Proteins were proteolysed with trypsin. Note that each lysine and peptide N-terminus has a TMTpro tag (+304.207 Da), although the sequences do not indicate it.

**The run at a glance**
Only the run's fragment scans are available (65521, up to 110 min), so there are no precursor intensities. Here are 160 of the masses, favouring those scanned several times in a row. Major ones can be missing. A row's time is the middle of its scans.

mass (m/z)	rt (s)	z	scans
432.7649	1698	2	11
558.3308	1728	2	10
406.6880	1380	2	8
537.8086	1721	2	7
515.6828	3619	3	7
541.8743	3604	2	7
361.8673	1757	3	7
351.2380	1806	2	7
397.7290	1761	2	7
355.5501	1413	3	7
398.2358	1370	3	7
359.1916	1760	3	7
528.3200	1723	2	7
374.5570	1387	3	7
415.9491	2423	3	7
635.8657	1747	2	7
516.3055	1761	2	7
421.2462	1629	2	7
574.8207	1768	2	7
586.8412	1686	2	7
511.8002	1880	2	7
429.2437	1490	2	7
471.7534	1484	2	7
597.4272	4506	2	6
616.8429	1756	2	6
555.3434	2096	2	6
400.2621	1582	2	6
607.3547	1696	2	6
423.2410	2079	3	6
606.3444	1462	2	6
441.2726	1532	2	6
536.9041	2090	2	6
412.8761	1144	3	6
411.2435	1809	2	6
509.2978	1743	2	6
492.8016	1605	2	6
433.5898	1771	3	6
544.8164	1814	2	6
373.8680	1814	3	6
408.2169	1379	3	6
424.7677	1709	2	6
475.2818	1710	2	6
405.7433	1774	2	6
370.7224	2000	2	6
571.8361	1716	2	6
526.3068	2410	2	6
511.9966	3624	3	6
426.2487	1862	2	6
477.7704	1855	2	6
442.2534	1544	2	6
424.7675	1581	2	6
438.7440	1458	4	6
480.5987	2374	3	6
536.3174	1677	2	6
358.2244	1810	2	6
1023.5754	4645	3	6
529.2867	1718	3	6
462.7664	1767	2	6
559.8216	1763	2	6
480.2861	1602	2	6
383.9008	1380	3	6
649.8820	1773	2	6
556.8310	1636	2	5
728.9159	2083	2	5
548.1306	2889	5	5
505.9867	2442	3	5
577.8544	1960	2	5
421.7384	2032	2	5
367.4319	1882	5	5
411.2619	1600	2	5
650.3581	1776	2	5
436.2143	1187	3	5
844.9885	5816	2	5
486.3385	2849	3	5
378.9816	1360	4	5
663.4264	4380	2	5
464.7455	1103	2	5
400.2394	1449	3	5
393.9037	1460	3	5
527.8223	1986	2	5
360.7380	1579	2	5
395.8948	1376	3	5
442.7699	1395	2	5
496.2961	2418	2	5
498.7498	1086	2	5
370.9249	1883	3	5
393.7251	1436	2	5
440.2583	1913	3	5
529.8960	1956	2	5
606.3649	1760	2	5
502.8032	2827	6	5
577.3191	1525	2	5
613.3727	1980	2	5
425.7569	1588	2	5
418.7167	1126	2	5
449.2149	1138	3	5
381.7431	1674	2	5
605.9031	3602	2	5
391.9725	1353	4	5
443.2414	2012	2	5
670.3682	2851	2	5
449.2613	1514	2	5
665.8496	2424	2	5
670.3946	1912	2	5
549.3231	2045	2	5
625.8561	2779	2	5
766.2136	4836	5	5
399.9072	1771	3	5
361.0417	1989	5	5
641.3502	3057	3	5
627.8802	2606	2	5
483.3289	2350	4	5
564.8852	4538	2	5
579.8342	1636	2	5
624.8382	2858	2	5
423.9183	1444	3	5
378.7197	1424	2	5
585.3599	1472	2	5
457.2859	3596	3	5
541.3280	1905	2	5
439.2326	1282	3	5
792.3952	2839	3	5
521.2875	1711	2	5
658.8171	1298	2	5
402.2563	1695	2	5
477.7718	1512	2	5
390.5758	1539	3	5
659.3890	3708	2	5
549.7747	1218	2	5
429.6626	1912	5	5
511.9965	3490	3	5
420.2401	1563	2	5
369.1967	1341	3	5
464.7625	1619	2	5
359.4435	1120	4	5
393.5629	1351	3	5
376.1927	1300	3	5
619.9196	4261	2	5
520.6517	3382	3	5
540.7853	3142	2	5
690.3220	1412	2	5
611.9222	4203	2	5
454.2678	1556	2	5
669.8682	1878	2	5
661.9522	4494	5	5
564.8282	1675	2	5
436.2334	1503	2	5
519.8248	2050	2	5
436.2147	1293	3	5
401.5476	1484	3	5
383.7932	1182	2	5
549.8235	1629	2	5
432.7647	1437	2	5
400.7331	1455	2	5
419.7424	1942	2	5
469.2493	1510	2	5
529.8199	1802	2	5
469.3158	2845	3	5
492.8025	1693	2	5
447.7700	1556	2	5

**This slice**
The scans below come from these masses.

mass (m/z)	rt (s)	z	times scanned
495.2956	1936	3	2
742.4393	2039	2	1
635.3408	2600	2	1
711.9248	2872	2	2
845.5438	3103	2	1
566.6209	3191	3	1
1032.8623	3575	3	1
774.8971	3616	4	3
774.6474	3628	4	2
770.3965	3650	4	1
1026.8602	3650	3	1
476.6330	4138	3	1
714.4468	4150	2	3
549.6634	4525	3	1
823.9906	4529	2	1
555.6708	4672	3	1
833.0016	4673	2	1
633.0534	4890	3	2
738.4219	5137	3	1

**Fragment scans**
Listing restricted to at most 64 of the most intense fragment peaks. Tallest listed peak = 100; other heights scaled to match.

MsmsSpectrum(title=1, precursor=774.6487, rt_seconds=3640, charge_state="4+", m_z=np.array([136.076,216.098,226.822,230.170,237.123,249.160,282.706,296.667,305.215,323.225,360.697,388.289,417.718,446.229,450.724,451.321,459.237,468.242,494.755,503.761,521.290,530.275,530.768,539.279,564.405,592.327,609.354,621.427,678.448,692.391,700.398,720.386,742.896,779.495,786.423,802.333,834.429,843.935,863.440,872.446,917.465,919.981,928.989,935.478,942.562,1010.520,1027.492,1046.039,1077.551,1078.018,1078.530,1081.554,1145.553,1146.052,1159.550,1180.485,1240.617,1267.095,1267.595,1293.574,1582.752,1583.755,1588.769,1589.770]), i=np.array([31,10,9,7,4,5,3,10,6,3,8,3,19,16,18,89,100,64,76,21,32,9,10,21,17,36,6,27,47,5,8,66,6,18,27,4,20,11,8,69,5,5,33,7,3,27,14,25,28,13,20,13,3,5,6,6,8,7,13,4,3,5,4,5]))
Annotation:
451.321	y1
564.405	y2
282.706	y2^2
621.427	y3
678.448	y4
779.495	y5
942.562	y6
700.398	y10^2
786.423	y12^2
521.290	b2
592.327	b3
720.386	b4
834.429	b5
935.478	b6
1077.551	b8
1240.617	b9
863.440	y14-NH3^2
919.981	y15-NH3^2
917.465	b6-H2O
692.391	a4
216.098	internal NT
136.076	Y immonium
305.215	cleaved tag
Possible sequences:
* TDAQNTAAYIGNGDRAETYTGGLK (prob. 0.99)

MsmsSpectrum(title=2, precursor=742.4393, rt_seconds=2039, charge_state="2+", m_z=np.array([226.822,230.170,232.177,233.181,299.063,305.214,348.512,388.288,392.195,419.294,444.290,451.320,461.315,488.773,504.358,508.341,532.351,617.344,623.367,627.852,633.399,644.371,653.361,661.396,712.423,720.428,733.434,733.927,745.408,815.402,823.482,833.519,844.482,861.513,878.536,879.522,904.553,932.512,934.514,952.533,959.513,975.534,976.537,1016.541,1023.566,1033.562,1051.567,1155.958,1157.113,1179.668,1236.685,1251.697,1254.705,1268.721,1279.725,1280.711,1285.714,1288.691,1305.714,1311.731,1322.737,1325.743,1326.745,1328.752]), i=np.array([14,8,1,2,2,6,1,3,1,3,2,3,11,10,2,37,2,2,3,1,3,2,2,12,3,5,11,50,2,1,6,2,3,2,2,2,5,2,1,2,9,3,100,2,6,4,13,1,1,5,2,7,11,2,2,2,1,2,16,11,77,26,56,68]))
Annotation:
451.320	y1
508.341	y2
623.367	y3
823.482	y5
952.533	y6
1023.566	y7
461.315	b1
532.351	b2
661.396	b3
861.513	b5
976.537	b6
488.773	b6^2
1033.562	b7
934.514	y6-H2O
644.371	b3-NH3
844.482	b5-NH3
959.513	b6-NH3
1016.541	b7-NH3
504.358	a2
633.399	a3
833.519	a5
733.434	p-H2O^2
733.927	p-NH3^2
305.214	cleaved tag
Possible sequences:
* RAETVDGK (prob. 0.99)

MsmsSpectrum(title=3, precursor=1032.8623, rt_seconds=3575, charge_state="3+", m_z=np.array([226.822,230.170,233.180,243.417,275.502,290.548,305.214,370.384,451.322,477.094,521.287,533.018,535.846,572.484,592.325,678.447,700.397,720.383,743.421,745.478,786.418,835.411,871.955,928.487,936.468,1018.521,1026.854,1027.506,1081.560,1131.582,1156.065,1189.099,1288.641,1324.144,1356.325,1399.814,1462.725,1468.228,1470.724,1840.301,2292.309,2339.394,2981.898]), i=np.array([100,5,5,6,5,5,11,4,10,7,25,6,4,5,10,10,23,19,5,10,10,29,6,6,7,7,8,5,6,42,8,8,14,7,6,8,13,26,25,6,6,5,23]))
Compared with scan 1, this peptide measures about 1.00 Da heavier. The peaks in common include scan 1's b2, b3, b4, y1, y4, y10^2 and y12^2. Shifted by that mass: scan 1's b5 to 835.411, b6 to 936.468.
Annotation:
451.322	y1
678.447	y4
700.397	y10^2
786.418	y12^2
871.955	y14^2
928.487	y15^2
1131.582	y19^2
1189.099	y20^2
1288.641	y22^2
521.287	b2
592.325	b3
720.383	b4
835.411	b5
936.468	b6
1027.506	b17^2
1026.854	p-H2O^3
305.214	cleaved tag
Possible sequences:
* TDAQN[Deamidated]TAAYIGNGDRAETYTGGLK (prob. 0.99)

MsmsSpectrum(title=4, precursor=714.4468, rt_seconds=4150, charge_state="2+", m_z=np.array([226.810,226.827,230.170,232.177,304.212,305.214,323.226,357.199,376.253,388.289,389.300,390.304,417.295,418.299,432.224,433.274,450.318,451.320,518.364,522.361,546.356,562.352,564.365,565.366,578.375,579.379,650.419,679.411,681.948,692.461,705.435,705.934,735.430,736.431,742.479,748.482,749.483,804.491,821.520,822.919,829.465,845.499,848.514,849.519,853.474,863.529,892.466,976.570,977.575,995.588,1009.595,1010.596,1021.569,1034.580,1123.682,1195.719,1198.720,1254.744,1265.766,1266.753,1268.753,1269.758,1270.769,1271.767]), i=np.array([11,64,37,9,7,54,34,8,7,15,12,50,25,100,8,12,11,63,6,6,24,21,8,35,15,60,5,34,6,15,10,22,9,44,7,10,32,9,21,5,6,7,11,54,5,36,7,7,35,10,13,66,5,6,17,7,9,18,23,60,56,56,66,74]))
Annotation:
451.320	y1
579.379	y2
692.461	y3
749.483	y4
863.529	y5
1010.596	y6
418.299	b1
565.366	b2
679.411	b3
736.431	b4
849.519	b5
977.575	b6
562.352	y2-NH3
390.304	a1
821.520	a5
705.435	p-H2O^2
705.934	p-NH3^2
432.224	internal FNGI
305.214	cleaved tag
Possible sequences:
* IFNGIQK (prob. 0.99)

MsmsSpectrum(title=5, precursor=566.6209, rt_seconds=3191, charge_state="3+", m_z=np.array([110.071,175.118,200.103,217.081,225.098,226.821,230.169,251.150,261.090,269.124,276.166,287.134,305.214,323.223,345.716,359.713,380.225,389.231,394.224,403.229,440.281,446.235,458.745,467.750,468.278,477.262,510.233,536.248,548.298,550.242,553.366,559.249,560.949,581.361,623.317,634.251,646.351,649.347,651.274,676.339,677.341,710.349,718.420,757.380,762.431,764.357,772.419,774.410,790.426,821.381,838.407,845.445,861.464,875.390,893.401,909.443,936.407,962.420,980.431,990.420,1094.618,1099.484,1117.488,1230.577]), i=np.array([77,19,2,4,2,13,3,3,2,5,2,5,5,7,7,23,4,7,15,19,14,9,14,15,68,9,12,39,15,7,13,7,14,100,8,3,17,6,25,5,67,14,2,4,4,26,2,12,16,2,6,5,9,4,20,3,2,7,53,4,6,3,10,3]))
Annotation:
175.118	y1
536.248	y4
651.274	y5
764.357	y6
893.401	y7
980.431	y8
1117.488	y9
559.249	y9^2
1230.577	y10
468.278	b1
581.361	b2
718.420	b3
359.713	b3^2
403.229	b4^2
467.750	b5^2
287.134	y2-NH3
634.251	y5-NH3
875.390	y7-H2O
962.420	y8-H2O
1099.484	y9-H2O
550.242	y9-H2O^2
394.224	b4-H2O^2
458.745	b5-H2O^2
623.317	b8-H2O^2
440.281	a1
553.366	a2
560.949	p-NH3^3
217.081	internal SE
225.098	internal HS
251.150	internal LH
261.090	internal ME
110.071	H immonium
305.214	cleaved tag
Possible sequences:
* YLHSEIDTMER (prob. 0.99)

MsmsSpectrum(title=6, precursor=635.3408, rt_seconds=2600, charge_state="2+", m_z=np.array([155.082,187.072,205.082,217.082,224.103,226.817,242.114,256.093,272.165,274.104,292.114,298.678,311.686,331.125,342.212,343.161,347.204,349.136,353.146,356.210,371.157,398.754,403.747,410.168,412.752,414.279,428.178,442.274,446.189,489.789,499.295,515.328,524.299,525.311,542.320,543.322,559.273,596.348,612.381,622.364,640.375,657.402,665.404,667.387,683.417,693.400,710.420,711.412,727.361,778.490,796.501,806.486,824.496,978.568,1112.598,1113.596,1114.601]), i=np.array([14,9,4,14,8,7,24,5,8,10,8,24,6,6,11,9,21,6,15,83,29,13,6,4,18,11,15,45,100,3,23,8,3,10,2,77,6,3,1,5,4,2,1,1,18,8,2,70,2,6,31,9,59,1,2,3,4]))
Annotation:
205.082	y2
292.114	y3
349.136	y4
446.189	y5
559.273	y6
727.361	y8
442.274	b1
543.322	b2
640.375	b3
711.412	b4
824.496	b5
412.752	b5^2
978.568	b7
489.789	b7^2
187.072	y2-H2O
274.104	y3-H2O
331.125	y4-H2O
428.178	y5-H2O
525.311	b2-H2O
622.364	b3-H2O
693.400	b4-H2O
806.486	b5-H2O
403.747	b5-H2O^2
524.299	b8-H2O^2
414.279	a1
515.328	a2
612.381	a3
683.417	a4
796.501	a5
155.082	internal PG
217.082	internal SE
224.103	internal PGS-H2O
242.114	internal PGS
371.157	internal PGSE
Possible sequences:
* HTPALPGSEG (prob. 0.99)

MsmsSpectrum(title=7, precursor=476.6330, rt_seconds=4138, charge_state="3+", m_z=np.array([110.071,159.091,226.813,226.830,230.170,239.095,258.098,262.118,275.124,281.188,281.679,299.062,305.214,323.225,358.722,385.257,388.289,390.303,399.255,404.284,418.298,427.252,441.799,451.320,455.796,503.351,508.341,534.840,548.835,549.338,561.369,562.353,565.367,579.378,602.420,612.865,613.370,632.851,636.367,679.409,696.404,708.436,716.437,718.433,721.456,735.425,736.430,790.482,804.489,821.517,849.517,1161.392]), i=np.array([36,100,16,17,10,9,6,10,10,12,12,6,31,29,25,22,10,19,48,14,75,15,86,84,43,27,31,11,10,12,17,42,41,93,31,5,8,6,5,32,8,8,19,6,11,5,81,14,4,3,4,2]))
The same neutral mass as scan 4, at another charge and at about the same time. Shared peaks include that scan's b1, b2, b3, b4, b5, y1 and y2.
Annotation:
451.320	y1
579.378	y2
418.298	b1
565.367	b2
679.409	b3
736.430	b4
849.517	b5
561.369	y2-H2O
562.353	y2-NH3
281.679	y2-NH3^2
390.303	a1
708.436	a4
821.517	a5
305.214	cleaved tag
Possible sequences:
* IFNGIQK (prob. 0.99)

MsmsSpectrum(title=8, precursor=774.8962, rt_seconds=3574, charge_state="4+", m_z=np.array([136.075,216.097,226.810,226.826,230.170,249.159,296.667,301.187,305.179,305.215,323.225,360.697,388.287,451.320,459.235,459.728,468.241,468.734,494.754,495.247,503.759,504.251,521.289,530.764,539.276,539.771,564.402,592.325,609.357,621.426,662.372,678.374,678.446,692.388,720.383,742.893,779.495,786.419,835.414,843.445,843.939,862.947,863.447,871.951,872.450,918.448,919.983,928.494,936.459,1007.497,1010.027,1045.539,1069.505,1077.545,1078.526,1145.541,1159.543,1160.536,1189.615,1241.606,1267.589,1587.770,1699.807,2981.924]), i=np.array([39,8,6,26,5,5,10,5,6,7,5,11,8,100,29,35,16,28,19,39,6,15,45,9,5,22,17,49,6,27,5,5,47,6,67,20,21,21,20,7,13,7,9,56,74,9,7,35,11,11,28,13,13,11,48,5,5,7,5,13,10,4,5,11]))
Same neutral mass as scan 3, in a different charge state and at about the same time. Recurring here: that scan's b4, b5, b6, y1, y4, y12^2, y14^2 and y15^2.
Annotation:
451.320	y1
564.402	y2
621.426	y3
678.446	y4
779.495	y5
786.419	y12^2
843.445	y13^2
871.951	y14^2
928.494	y15^2
1010.027	y16^2
1045.539	y17^2
521.289	b2
592.325	b3
720.383	b4
835.414	b5
936.459	b6
1007.497	b7
1078.526	b8
1241.606	b9
1159.543	b19^2
862.947	y14-H2O^2
863.447	y14-NH3^2
919.983	y15-NH3^2
918.448	b6-H2O
1069.505	b18-NH3^2
692.388	a4
216.097	internal TGG
136.075	Y immonium
305.215	cleaved tag
872.450	y14^2 M+1
Possible sequences:
* TDAQN[Deamidated]TAAYIGNGDRAETYTGGLK (prob. 0.99)

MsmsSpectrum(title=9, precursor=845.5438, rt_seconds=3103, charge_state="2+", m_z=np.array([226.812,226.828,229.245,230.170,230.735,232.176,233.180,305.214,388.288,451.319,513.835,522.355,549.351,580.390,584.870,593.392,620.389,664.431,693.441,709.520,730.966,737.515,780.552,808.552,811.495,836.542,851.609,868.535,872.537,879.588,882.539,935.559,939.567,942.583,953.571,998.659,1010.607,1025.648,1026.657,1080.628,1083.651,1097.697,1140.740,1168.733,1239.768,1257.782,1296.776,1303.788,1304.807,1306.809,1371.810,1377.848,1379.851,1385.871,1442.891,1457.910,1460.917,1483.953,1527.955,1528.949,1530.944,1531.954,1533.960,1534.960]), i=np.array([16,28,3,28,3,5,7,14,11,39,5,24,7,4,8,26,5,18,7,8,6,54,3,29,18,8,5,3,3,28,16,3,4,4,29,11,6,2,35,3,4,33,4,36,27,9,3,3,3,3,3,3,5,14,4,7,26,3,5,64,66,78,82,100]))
Annotation:
451.319	y1
522.355	y2
593.392	y3
664.431	y4
811.495	y5
882.539	y6
953.571	y7
737.515	b1
808.552	b2
879.588	b3
1026.657	b4
513.835	b4^2
1097.697	b5
549.351	b5^2
1168.733	b6
584.870	b6^2
1239.768	b7
620.389	b7^2
709.520	a1
780.552	a2
998.659	a4
1140.740	a6
836.542	p-H2O^2
305.214	cleaved tag
Possible sequences:
* KAAFAAAK (prob. 0.99)

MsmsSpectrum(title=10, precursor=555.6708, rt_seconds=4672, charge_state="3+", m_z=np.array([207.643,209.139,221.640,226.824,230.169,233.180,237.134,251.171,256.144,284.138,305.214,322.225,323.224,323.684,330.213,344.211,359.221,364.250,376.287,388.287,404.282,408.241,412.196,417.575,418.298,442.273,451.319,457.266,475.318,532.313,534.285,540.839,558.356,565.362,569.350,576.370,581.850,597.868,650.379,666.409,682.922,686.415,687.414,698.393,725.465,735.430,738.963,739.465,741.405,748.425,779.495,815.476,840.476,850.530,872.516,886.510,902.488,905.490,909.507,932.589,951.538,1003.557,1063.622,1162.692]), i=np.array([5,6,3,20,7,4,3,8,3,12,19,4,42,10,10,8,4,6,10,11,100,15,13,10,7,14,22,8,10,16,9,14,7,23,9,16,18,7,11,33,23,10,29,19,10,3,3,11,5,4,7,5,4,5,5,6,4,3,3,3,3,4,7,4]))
Annotation:
451.319	y1
565.362	y2
666.409	y3
779.495	y4
850.530	y5
404.282	b1
687.414	b3
815.476	b4
886.510	b5
376.287	a1
412.196	internal PWQ
305.214	cleaved tag
Possible sequences:
* VPWQALTNK (prob. 0.99)

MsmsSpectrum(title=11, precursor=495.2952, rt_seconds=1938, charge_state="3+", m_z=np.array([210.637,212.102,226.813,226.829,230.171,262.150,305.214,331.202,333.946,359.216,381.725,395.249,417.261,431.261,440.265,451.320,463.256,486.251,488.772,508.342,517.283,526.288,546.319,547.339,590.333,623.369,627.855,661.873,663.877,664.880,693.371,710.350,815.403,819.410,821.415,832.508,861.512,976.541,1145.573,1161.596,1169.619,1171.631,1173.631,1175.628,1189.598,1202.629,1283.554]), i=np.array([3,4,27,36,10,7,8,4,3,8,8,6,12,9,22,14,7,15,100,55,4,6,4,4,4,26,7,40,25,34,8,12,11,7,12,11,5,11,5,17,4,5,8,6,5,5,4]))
Same neutral mass as scan 2, at another charge, but 2 min earlier. The peaks in common include scan 2's b5, b6, b6^2, y1, y2 and y3.
Annotation:
451.320	y1
508.342	y2
623.369	y3
331.202	b3^2
381.725	b4^2
861.512	b5
431.261	b5^2
976.541	b6
488.772	b6^2
517.283	b7^2
305.214	cleaved tag
Possible sequences:
* RAETVDGK (prob. 0.95)

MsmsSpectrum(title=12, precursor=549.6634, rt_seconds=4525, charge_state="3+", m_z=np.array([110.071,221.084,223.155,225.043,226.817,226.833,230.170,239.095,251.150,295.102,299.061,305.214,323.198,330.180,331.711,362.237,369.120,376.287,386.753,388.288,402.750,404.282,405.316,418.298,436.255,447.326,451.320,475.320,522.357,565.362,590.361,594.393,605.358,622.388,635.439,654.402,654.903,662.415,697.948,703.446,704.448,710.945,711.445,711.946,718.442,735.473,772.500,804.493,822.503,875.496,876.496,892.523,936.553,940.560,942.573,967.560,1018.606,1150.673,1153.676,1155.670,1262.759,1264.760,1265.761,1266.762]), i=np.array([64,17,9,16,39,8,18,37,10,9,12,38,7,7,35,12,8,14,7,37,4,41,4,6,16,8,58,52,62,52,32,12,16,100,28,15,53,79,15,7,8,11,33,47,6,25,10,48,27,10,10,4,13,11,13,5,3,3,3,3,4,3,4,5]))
Annotation:
451.320	y1
565.362	y2
662.415	y3
331.711	y3^2
362.237	b1
475.320	b2
622.388	b3
735.473	b4
822.503	b5
323.198	y3-NH3^2
804.493	b5-H2O
967.560	b6-H2O
447.326	a2
594.393	a3
305.214	cleaved tag
Possible sequences:
* GLFISYPNK (prob. 0.99)
Looks chimeric with: VWIGDKLHLAK (4+), giving y2 522.357, b2 590.361, y3 635.439, b3 703.446, y4 772.500, b5 875.496

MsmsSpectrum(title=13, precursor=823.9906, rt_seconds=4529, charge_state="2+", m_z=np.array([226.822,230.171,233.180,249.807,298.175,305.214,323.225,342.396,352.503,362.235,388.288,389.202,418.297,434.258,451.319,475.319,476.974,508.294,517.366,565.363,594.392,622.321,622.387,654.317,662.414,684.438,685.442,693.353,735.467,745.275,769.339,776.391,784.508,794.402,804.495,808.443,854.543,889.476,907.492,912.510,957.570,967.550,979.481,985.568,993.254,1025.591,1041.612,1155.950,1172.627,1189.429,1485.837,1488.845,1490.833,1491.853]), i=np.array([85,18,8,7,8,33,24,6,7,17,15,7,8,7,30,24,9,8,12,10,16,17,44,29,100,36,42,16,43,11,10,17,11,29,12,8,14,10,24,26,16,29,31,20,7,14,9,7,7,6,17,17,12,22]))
Same neutral mass as scan 12, in a different charge state and at about the same time. Recurring here: that scan's b1, b2, b3, b4, y1, y2 and y3.
Annotation:
451.319	y1
565.363	y2
662.414	y3
912.510	y5
1025.591	y6
362.235	b1
475.319	b2
622.387	b3
735.467	b4
985.568	b6
804.495	b5-H2O
967.550	b6-H2O
594.392	a3
957.570	a6
305.214	cleaved tag
Possible sequences:
* GLFISYPNK (prob. 0.99)
Looks chimeric with: EGMATIYNENGEAVPVTVLR (3+), giving b3 622.321, y6 684.438, b4 693.353, b5 794.402, y8 854.543, b6 907.492

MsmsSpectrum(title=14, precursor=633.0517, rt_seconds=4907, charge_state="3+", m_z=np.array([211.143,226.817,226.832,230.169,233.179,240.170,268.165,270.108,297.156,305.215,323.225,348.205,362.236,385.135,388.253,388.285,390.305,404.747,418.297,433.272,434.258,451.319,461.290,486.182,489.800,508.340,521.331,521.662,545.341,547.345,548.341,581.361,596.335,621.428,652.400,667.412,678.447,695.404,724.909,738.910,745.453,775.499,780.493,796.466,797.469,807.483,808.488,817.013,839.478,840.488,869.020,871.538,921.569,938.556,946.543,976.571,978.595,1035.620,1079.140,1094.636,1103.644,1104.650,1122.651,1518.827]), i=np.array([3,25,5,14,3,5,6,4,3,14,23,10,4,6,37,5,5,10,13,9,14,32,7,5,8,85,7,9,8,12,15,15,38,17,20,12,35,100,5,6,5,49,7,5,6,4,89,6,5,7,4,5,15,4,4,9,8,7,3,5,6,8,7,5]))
Annotation:
451.319	y1
508.340	y2
621.428	y3
678.447	y4
775.499	y5
388.253	y5^2
976.571	y8
362.236	b1
596.335	b3
695.404	b4
808.488	b5
921.569	b6
978.595	b7
1035.620	b8
1122.651	b9
667.412	a4
780.493	a5
268.165	internal PGI
305.215	cleaved tag
Possible sequences:
* GSFVLLGGSPGIGK (prob. 0.99)

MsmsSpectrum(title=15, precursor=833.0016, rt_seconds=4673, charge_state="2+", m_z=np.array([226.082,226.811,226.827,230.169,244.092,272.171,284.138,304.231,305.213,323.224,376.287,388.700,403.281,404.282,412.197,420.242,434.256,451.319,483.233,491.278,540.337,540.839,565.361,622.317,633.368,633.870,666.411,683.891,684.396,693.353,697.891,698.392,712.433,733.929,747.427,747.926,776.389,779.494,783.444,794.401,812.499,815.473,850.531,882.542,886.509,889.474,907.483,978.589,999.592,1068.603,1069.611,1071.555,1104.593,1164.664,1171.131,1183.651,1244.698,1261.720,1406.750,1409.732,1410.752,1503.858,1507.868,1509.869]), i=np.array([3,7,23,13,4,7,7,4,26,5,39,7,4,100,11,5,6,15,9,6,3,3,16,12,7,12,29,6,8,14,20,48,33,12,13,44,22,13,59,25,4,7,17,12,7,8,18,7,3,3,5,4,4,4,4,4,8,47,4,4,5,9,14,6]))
The same neutral mass as scan 10, at another charge and at about the same time. The peaks in common include scan 10's b1, b4, b5, y1, y2, y3, y4 and y5.
Annotation:
451.319	y1
565.361	y2
666.411	y3
779.494	y4
850.531	y5
978.589	y6
1164.664	y7
1261.720	y8
404.282	b1
815.473	b4
886.509	b5
999.592	b6
1244.698	y8-NH3
376.287	a1
412.197	internal PWQ
483.233	internal PWQA
305.213	cleaved tag
Possible sequences:
* VPWQALTNK (prob. 0.99)

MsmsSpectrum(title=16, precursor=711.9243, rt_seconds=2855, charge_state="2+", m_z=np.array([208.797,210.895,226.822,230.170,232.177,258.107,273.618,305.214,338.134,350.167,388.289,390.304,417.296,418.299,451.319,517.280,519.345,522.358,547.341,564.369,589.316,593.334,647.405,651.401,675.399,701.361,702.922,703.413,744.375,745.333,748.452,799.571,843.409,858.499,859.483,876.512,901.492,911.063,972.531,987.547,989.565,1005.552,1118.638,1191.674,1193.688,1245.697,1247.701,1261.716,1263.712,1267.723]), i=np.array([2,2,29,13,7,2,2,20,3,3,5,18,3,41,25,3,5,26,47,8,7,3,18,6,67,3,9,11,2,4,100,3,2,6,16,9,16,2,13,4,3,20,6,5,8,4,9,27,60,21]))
Annotation:
451.319	y1
522.358	y2
651.401	y3
748.452	y4
876.512	y5
1005.552	y6
418.299	b1
547.341	b2
675.399	b3
901.492	b5
972.531	b6
858.499	y5-H2O
859.483	y5-NH3
987.547	y6-H2O
390.304	a1
519.345	a2
647.405	a3
702.922	p-H2O^2
703.413	p-NH3^2
258.107	internal EQ
305.214	cleaved tag
Possible sequences:
* LEQPEAK (prob. 0.99)

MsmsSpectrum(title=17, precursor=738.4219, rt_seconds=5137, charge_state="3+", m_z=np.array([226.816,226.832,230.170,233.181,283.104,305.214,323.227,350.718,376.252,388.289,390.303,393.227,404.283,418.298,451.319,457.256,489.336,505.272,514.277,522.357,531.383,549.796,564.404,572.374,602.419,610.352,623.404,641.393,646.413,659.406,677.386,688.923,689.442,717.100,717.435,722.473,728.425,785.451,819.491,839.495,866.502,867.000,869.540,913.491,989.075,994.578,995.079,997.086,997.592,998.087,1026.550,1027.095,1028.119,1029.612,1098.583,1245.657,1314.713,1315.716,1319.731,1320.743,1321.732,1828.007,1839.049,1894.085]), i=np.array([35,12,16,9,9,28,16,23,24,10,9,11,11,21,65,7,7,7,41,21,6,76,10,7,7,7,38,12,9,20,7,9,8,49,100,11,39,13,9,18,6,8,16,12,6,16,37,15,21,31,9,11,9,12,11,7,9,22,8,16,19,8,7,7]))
Annotation:
451.319	y1
522.357	y2
623.404	y3
722.473	y4
869.540	y5
404.283	b1
728.425	b5
785.451	b6
1098.583	b9
1245.657	b10
305.214	cleaved tag
Possible sequences:
* VGN[Ammonia-loss]GIGQNAFVFVTAK (prob. 0.70)
* none of these (prob. 0.30)

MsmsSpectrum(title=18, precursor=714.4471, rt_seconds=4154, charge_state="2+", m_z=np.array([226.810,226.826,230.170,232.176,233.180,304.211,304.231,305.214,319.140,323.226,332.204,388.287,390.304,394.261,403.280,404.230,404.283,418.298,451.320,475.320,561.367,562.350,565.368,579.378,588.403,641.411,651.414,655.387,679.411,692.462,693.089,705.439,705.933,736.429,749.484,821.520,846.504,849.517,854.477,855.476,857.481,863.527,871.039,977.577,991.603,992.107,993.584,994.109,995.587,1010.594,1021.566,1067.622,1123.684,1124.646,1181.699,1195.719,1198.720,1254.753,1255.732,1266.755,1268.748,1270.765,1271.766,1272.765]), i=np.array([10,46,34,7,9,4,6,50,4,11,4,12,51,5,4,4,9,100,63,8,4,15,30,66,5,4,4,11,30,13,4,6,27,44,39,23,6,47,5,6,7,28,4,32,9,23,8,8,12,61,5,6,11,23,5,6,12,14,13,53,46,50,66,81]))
Same precursor as scan 4 and at about the same time. Recurring here: that scan's b5, b6, y1, y2, y3, y4, y5 and y6.
Annotation:
451.320	y1
579.378	y2
692.462	y3
749.484	y4
863.527	y5
1010.594	y6
418.298	b1
565.368	b2
679.411	b3
736.429	b4
849.517	b5
977.577	b6
561.367	y2-H2O
562.350	y2-NH3
846.504	y5-NH3
390.304	a1
651.414	a3
821.520	a5
705.439	p-H2O^2
705.933	p-NH3^2
319.140	internal FNG
305.214	cleaved tag
Possible sequences:
* IFNGIQK (prob. 0.99)

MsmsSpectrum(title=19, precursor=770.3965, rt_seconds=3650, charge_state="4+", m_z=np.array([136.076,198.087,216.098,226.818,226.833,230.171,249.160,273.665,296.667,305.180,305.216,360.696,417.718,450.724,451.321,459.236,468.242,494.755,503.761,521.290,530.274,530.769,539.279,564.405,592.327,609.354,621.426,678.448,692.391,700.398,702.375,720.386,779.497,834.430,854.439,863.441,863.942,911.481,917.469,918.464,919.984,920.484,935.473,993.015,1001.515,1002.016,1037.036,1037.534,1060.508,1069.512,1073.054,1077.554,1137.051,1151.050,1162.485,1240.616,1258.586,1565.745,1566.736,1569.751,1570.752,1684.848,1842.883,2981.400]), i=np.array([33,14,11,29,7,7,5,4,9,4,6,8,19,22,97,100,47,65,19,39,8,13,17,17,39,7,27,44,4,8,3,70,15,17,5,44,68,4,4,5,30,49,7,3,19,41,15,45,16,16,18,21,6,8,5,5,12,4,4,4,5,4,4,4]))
Relative to scan 1, this peptide measures about 17.01 Da lighter. Shared peaks include scan 1's b8, b9, y1, y2, y3, y4, y5 and y10^2.
Annotation:
451.321	y1
564.405	y2
621.426	y3
678.448	y4
779.497	y5
700.398	y10^2
863.441	y14^2
919.984	y15^2
1001.515	y16^2
1037.036	y17^2
521.290	b2
592.327	b3
720.386	b4
834.430	b5
935.473	b6
1077.554	b8
1240.616	b9
854.439	y14-H2O^2
702.375	b4-H2O
917.469	b6-H2O
692.391	a4
198.087	internal NT-H2O
216.098	internal NT
136.076	Y immonium
305.216	cleaved tag
863.942	y14^2 M+1
920.484	y15^2 M+1
1002.016	y16^2 M+1
Possible sequences:
* TDAQNTAAYIGN[Ammonia-loss]GDRAETYTGGLK (prob. 0.70)
* none of these (prob. 0.30)

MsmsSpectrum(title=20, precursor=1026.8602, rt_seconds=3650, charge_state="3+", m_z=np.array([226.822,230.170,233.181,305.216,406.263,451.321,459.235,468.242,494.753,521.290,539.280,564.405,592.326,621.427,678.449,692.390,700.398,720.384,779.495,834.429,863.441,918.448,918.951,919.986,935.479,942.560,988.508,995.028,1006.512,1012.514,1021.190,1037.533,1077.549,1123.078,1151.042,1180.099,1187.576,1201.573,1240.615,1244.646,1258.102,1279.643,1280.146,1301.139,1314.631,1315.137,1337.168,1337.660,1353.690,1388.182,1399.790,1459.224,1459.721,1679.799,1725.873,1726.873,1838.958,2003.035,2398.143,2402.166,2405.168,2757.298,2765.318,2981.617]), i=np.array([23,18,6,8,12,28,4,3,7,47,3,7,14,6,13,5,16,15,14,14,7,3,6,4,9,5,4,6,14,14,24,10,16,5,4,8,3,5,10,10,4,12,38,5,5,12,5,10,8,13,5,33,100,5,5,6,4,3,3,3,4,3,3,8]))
Relative to scan 1, this peptide measures about 17.01 Da lighter. The peaks in common include scan 1's b9, y1, y2, y3, y4, y5, y6 and y10^2.
Annotation:
451.321	y1
564.405	y2
621.427	y3
678.449	y4
779.495	y5
942.560	y6
1399.790	y10
700.398	y10^2
1725.873	y14
863.441	y14^2
1838.958	y15
919.986	y15^2
1123.078	y19^2
1180.099	y20^2
1279.643	y22^2
1337.168	y23^2
406.263	b1
521.290	b2
592.326	b3
720.384	b4
834.429	b5
935.479	b6
1006.512	b7
1077.549	b8
1240.615	b9
1353.690	b10
1679.799	b14
918.448	b15^2
1314.631	b23^2
988.508	b7-H2O
692.390	a4
1021.190	p-NH3^3
305.216	cleaved tag
918.951	b15^2 M+1
1315.137	b23^2 M+1
1337.660	y23^2 M+1
1726.873	y14 M+1
Possible sequences:
* TDAQNTAAYIGN[Ammonia-loss]GDRAETYTGGLK (prob. 0.70)
* none of these (prob. 0.30)

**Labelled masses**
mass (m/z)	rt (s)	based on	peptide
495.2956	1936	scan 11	RAETVDGK
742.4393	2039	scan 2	RAETVDGK
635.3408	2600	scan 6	HTPALPGSEG
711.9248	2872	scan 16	LEQPEAK
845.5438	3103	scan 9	KAAFAAAK
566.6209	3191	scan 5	YLHSEIDTMER
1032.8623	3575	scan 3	TDAQN[Deamidated]TAAYIGNGDRAETYTGGLK
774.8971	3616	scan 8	TDAQN[Deamidated]TAAYIGNGDRAETYTGGLK
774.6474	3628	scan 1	TDAQNTAAYIGNGDRAETYTGGLK
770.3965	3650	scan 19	TDAQNTAAYIGN[Ammonia-loss]GDRAETYTGGLK (uncertain)
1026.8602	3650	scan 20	TDAQNTAAYIGN[Ammonia-loss]GDRAETYTGGLK (uncertain)
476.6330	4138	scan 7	IFNGIQK
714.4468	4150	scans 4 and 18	IFNGIQK
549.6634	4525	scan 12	GLFISYPNK
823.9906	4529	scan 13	GLFISYPNK
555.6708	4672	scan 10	VPWQALTNK
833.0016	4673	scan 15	VPWQALTNK
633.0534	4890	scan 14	GSFVLLGGSPGIGK
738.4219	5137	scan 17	VGN[Ammonia-loss]GIGQNAFVFVTAK (uncertain)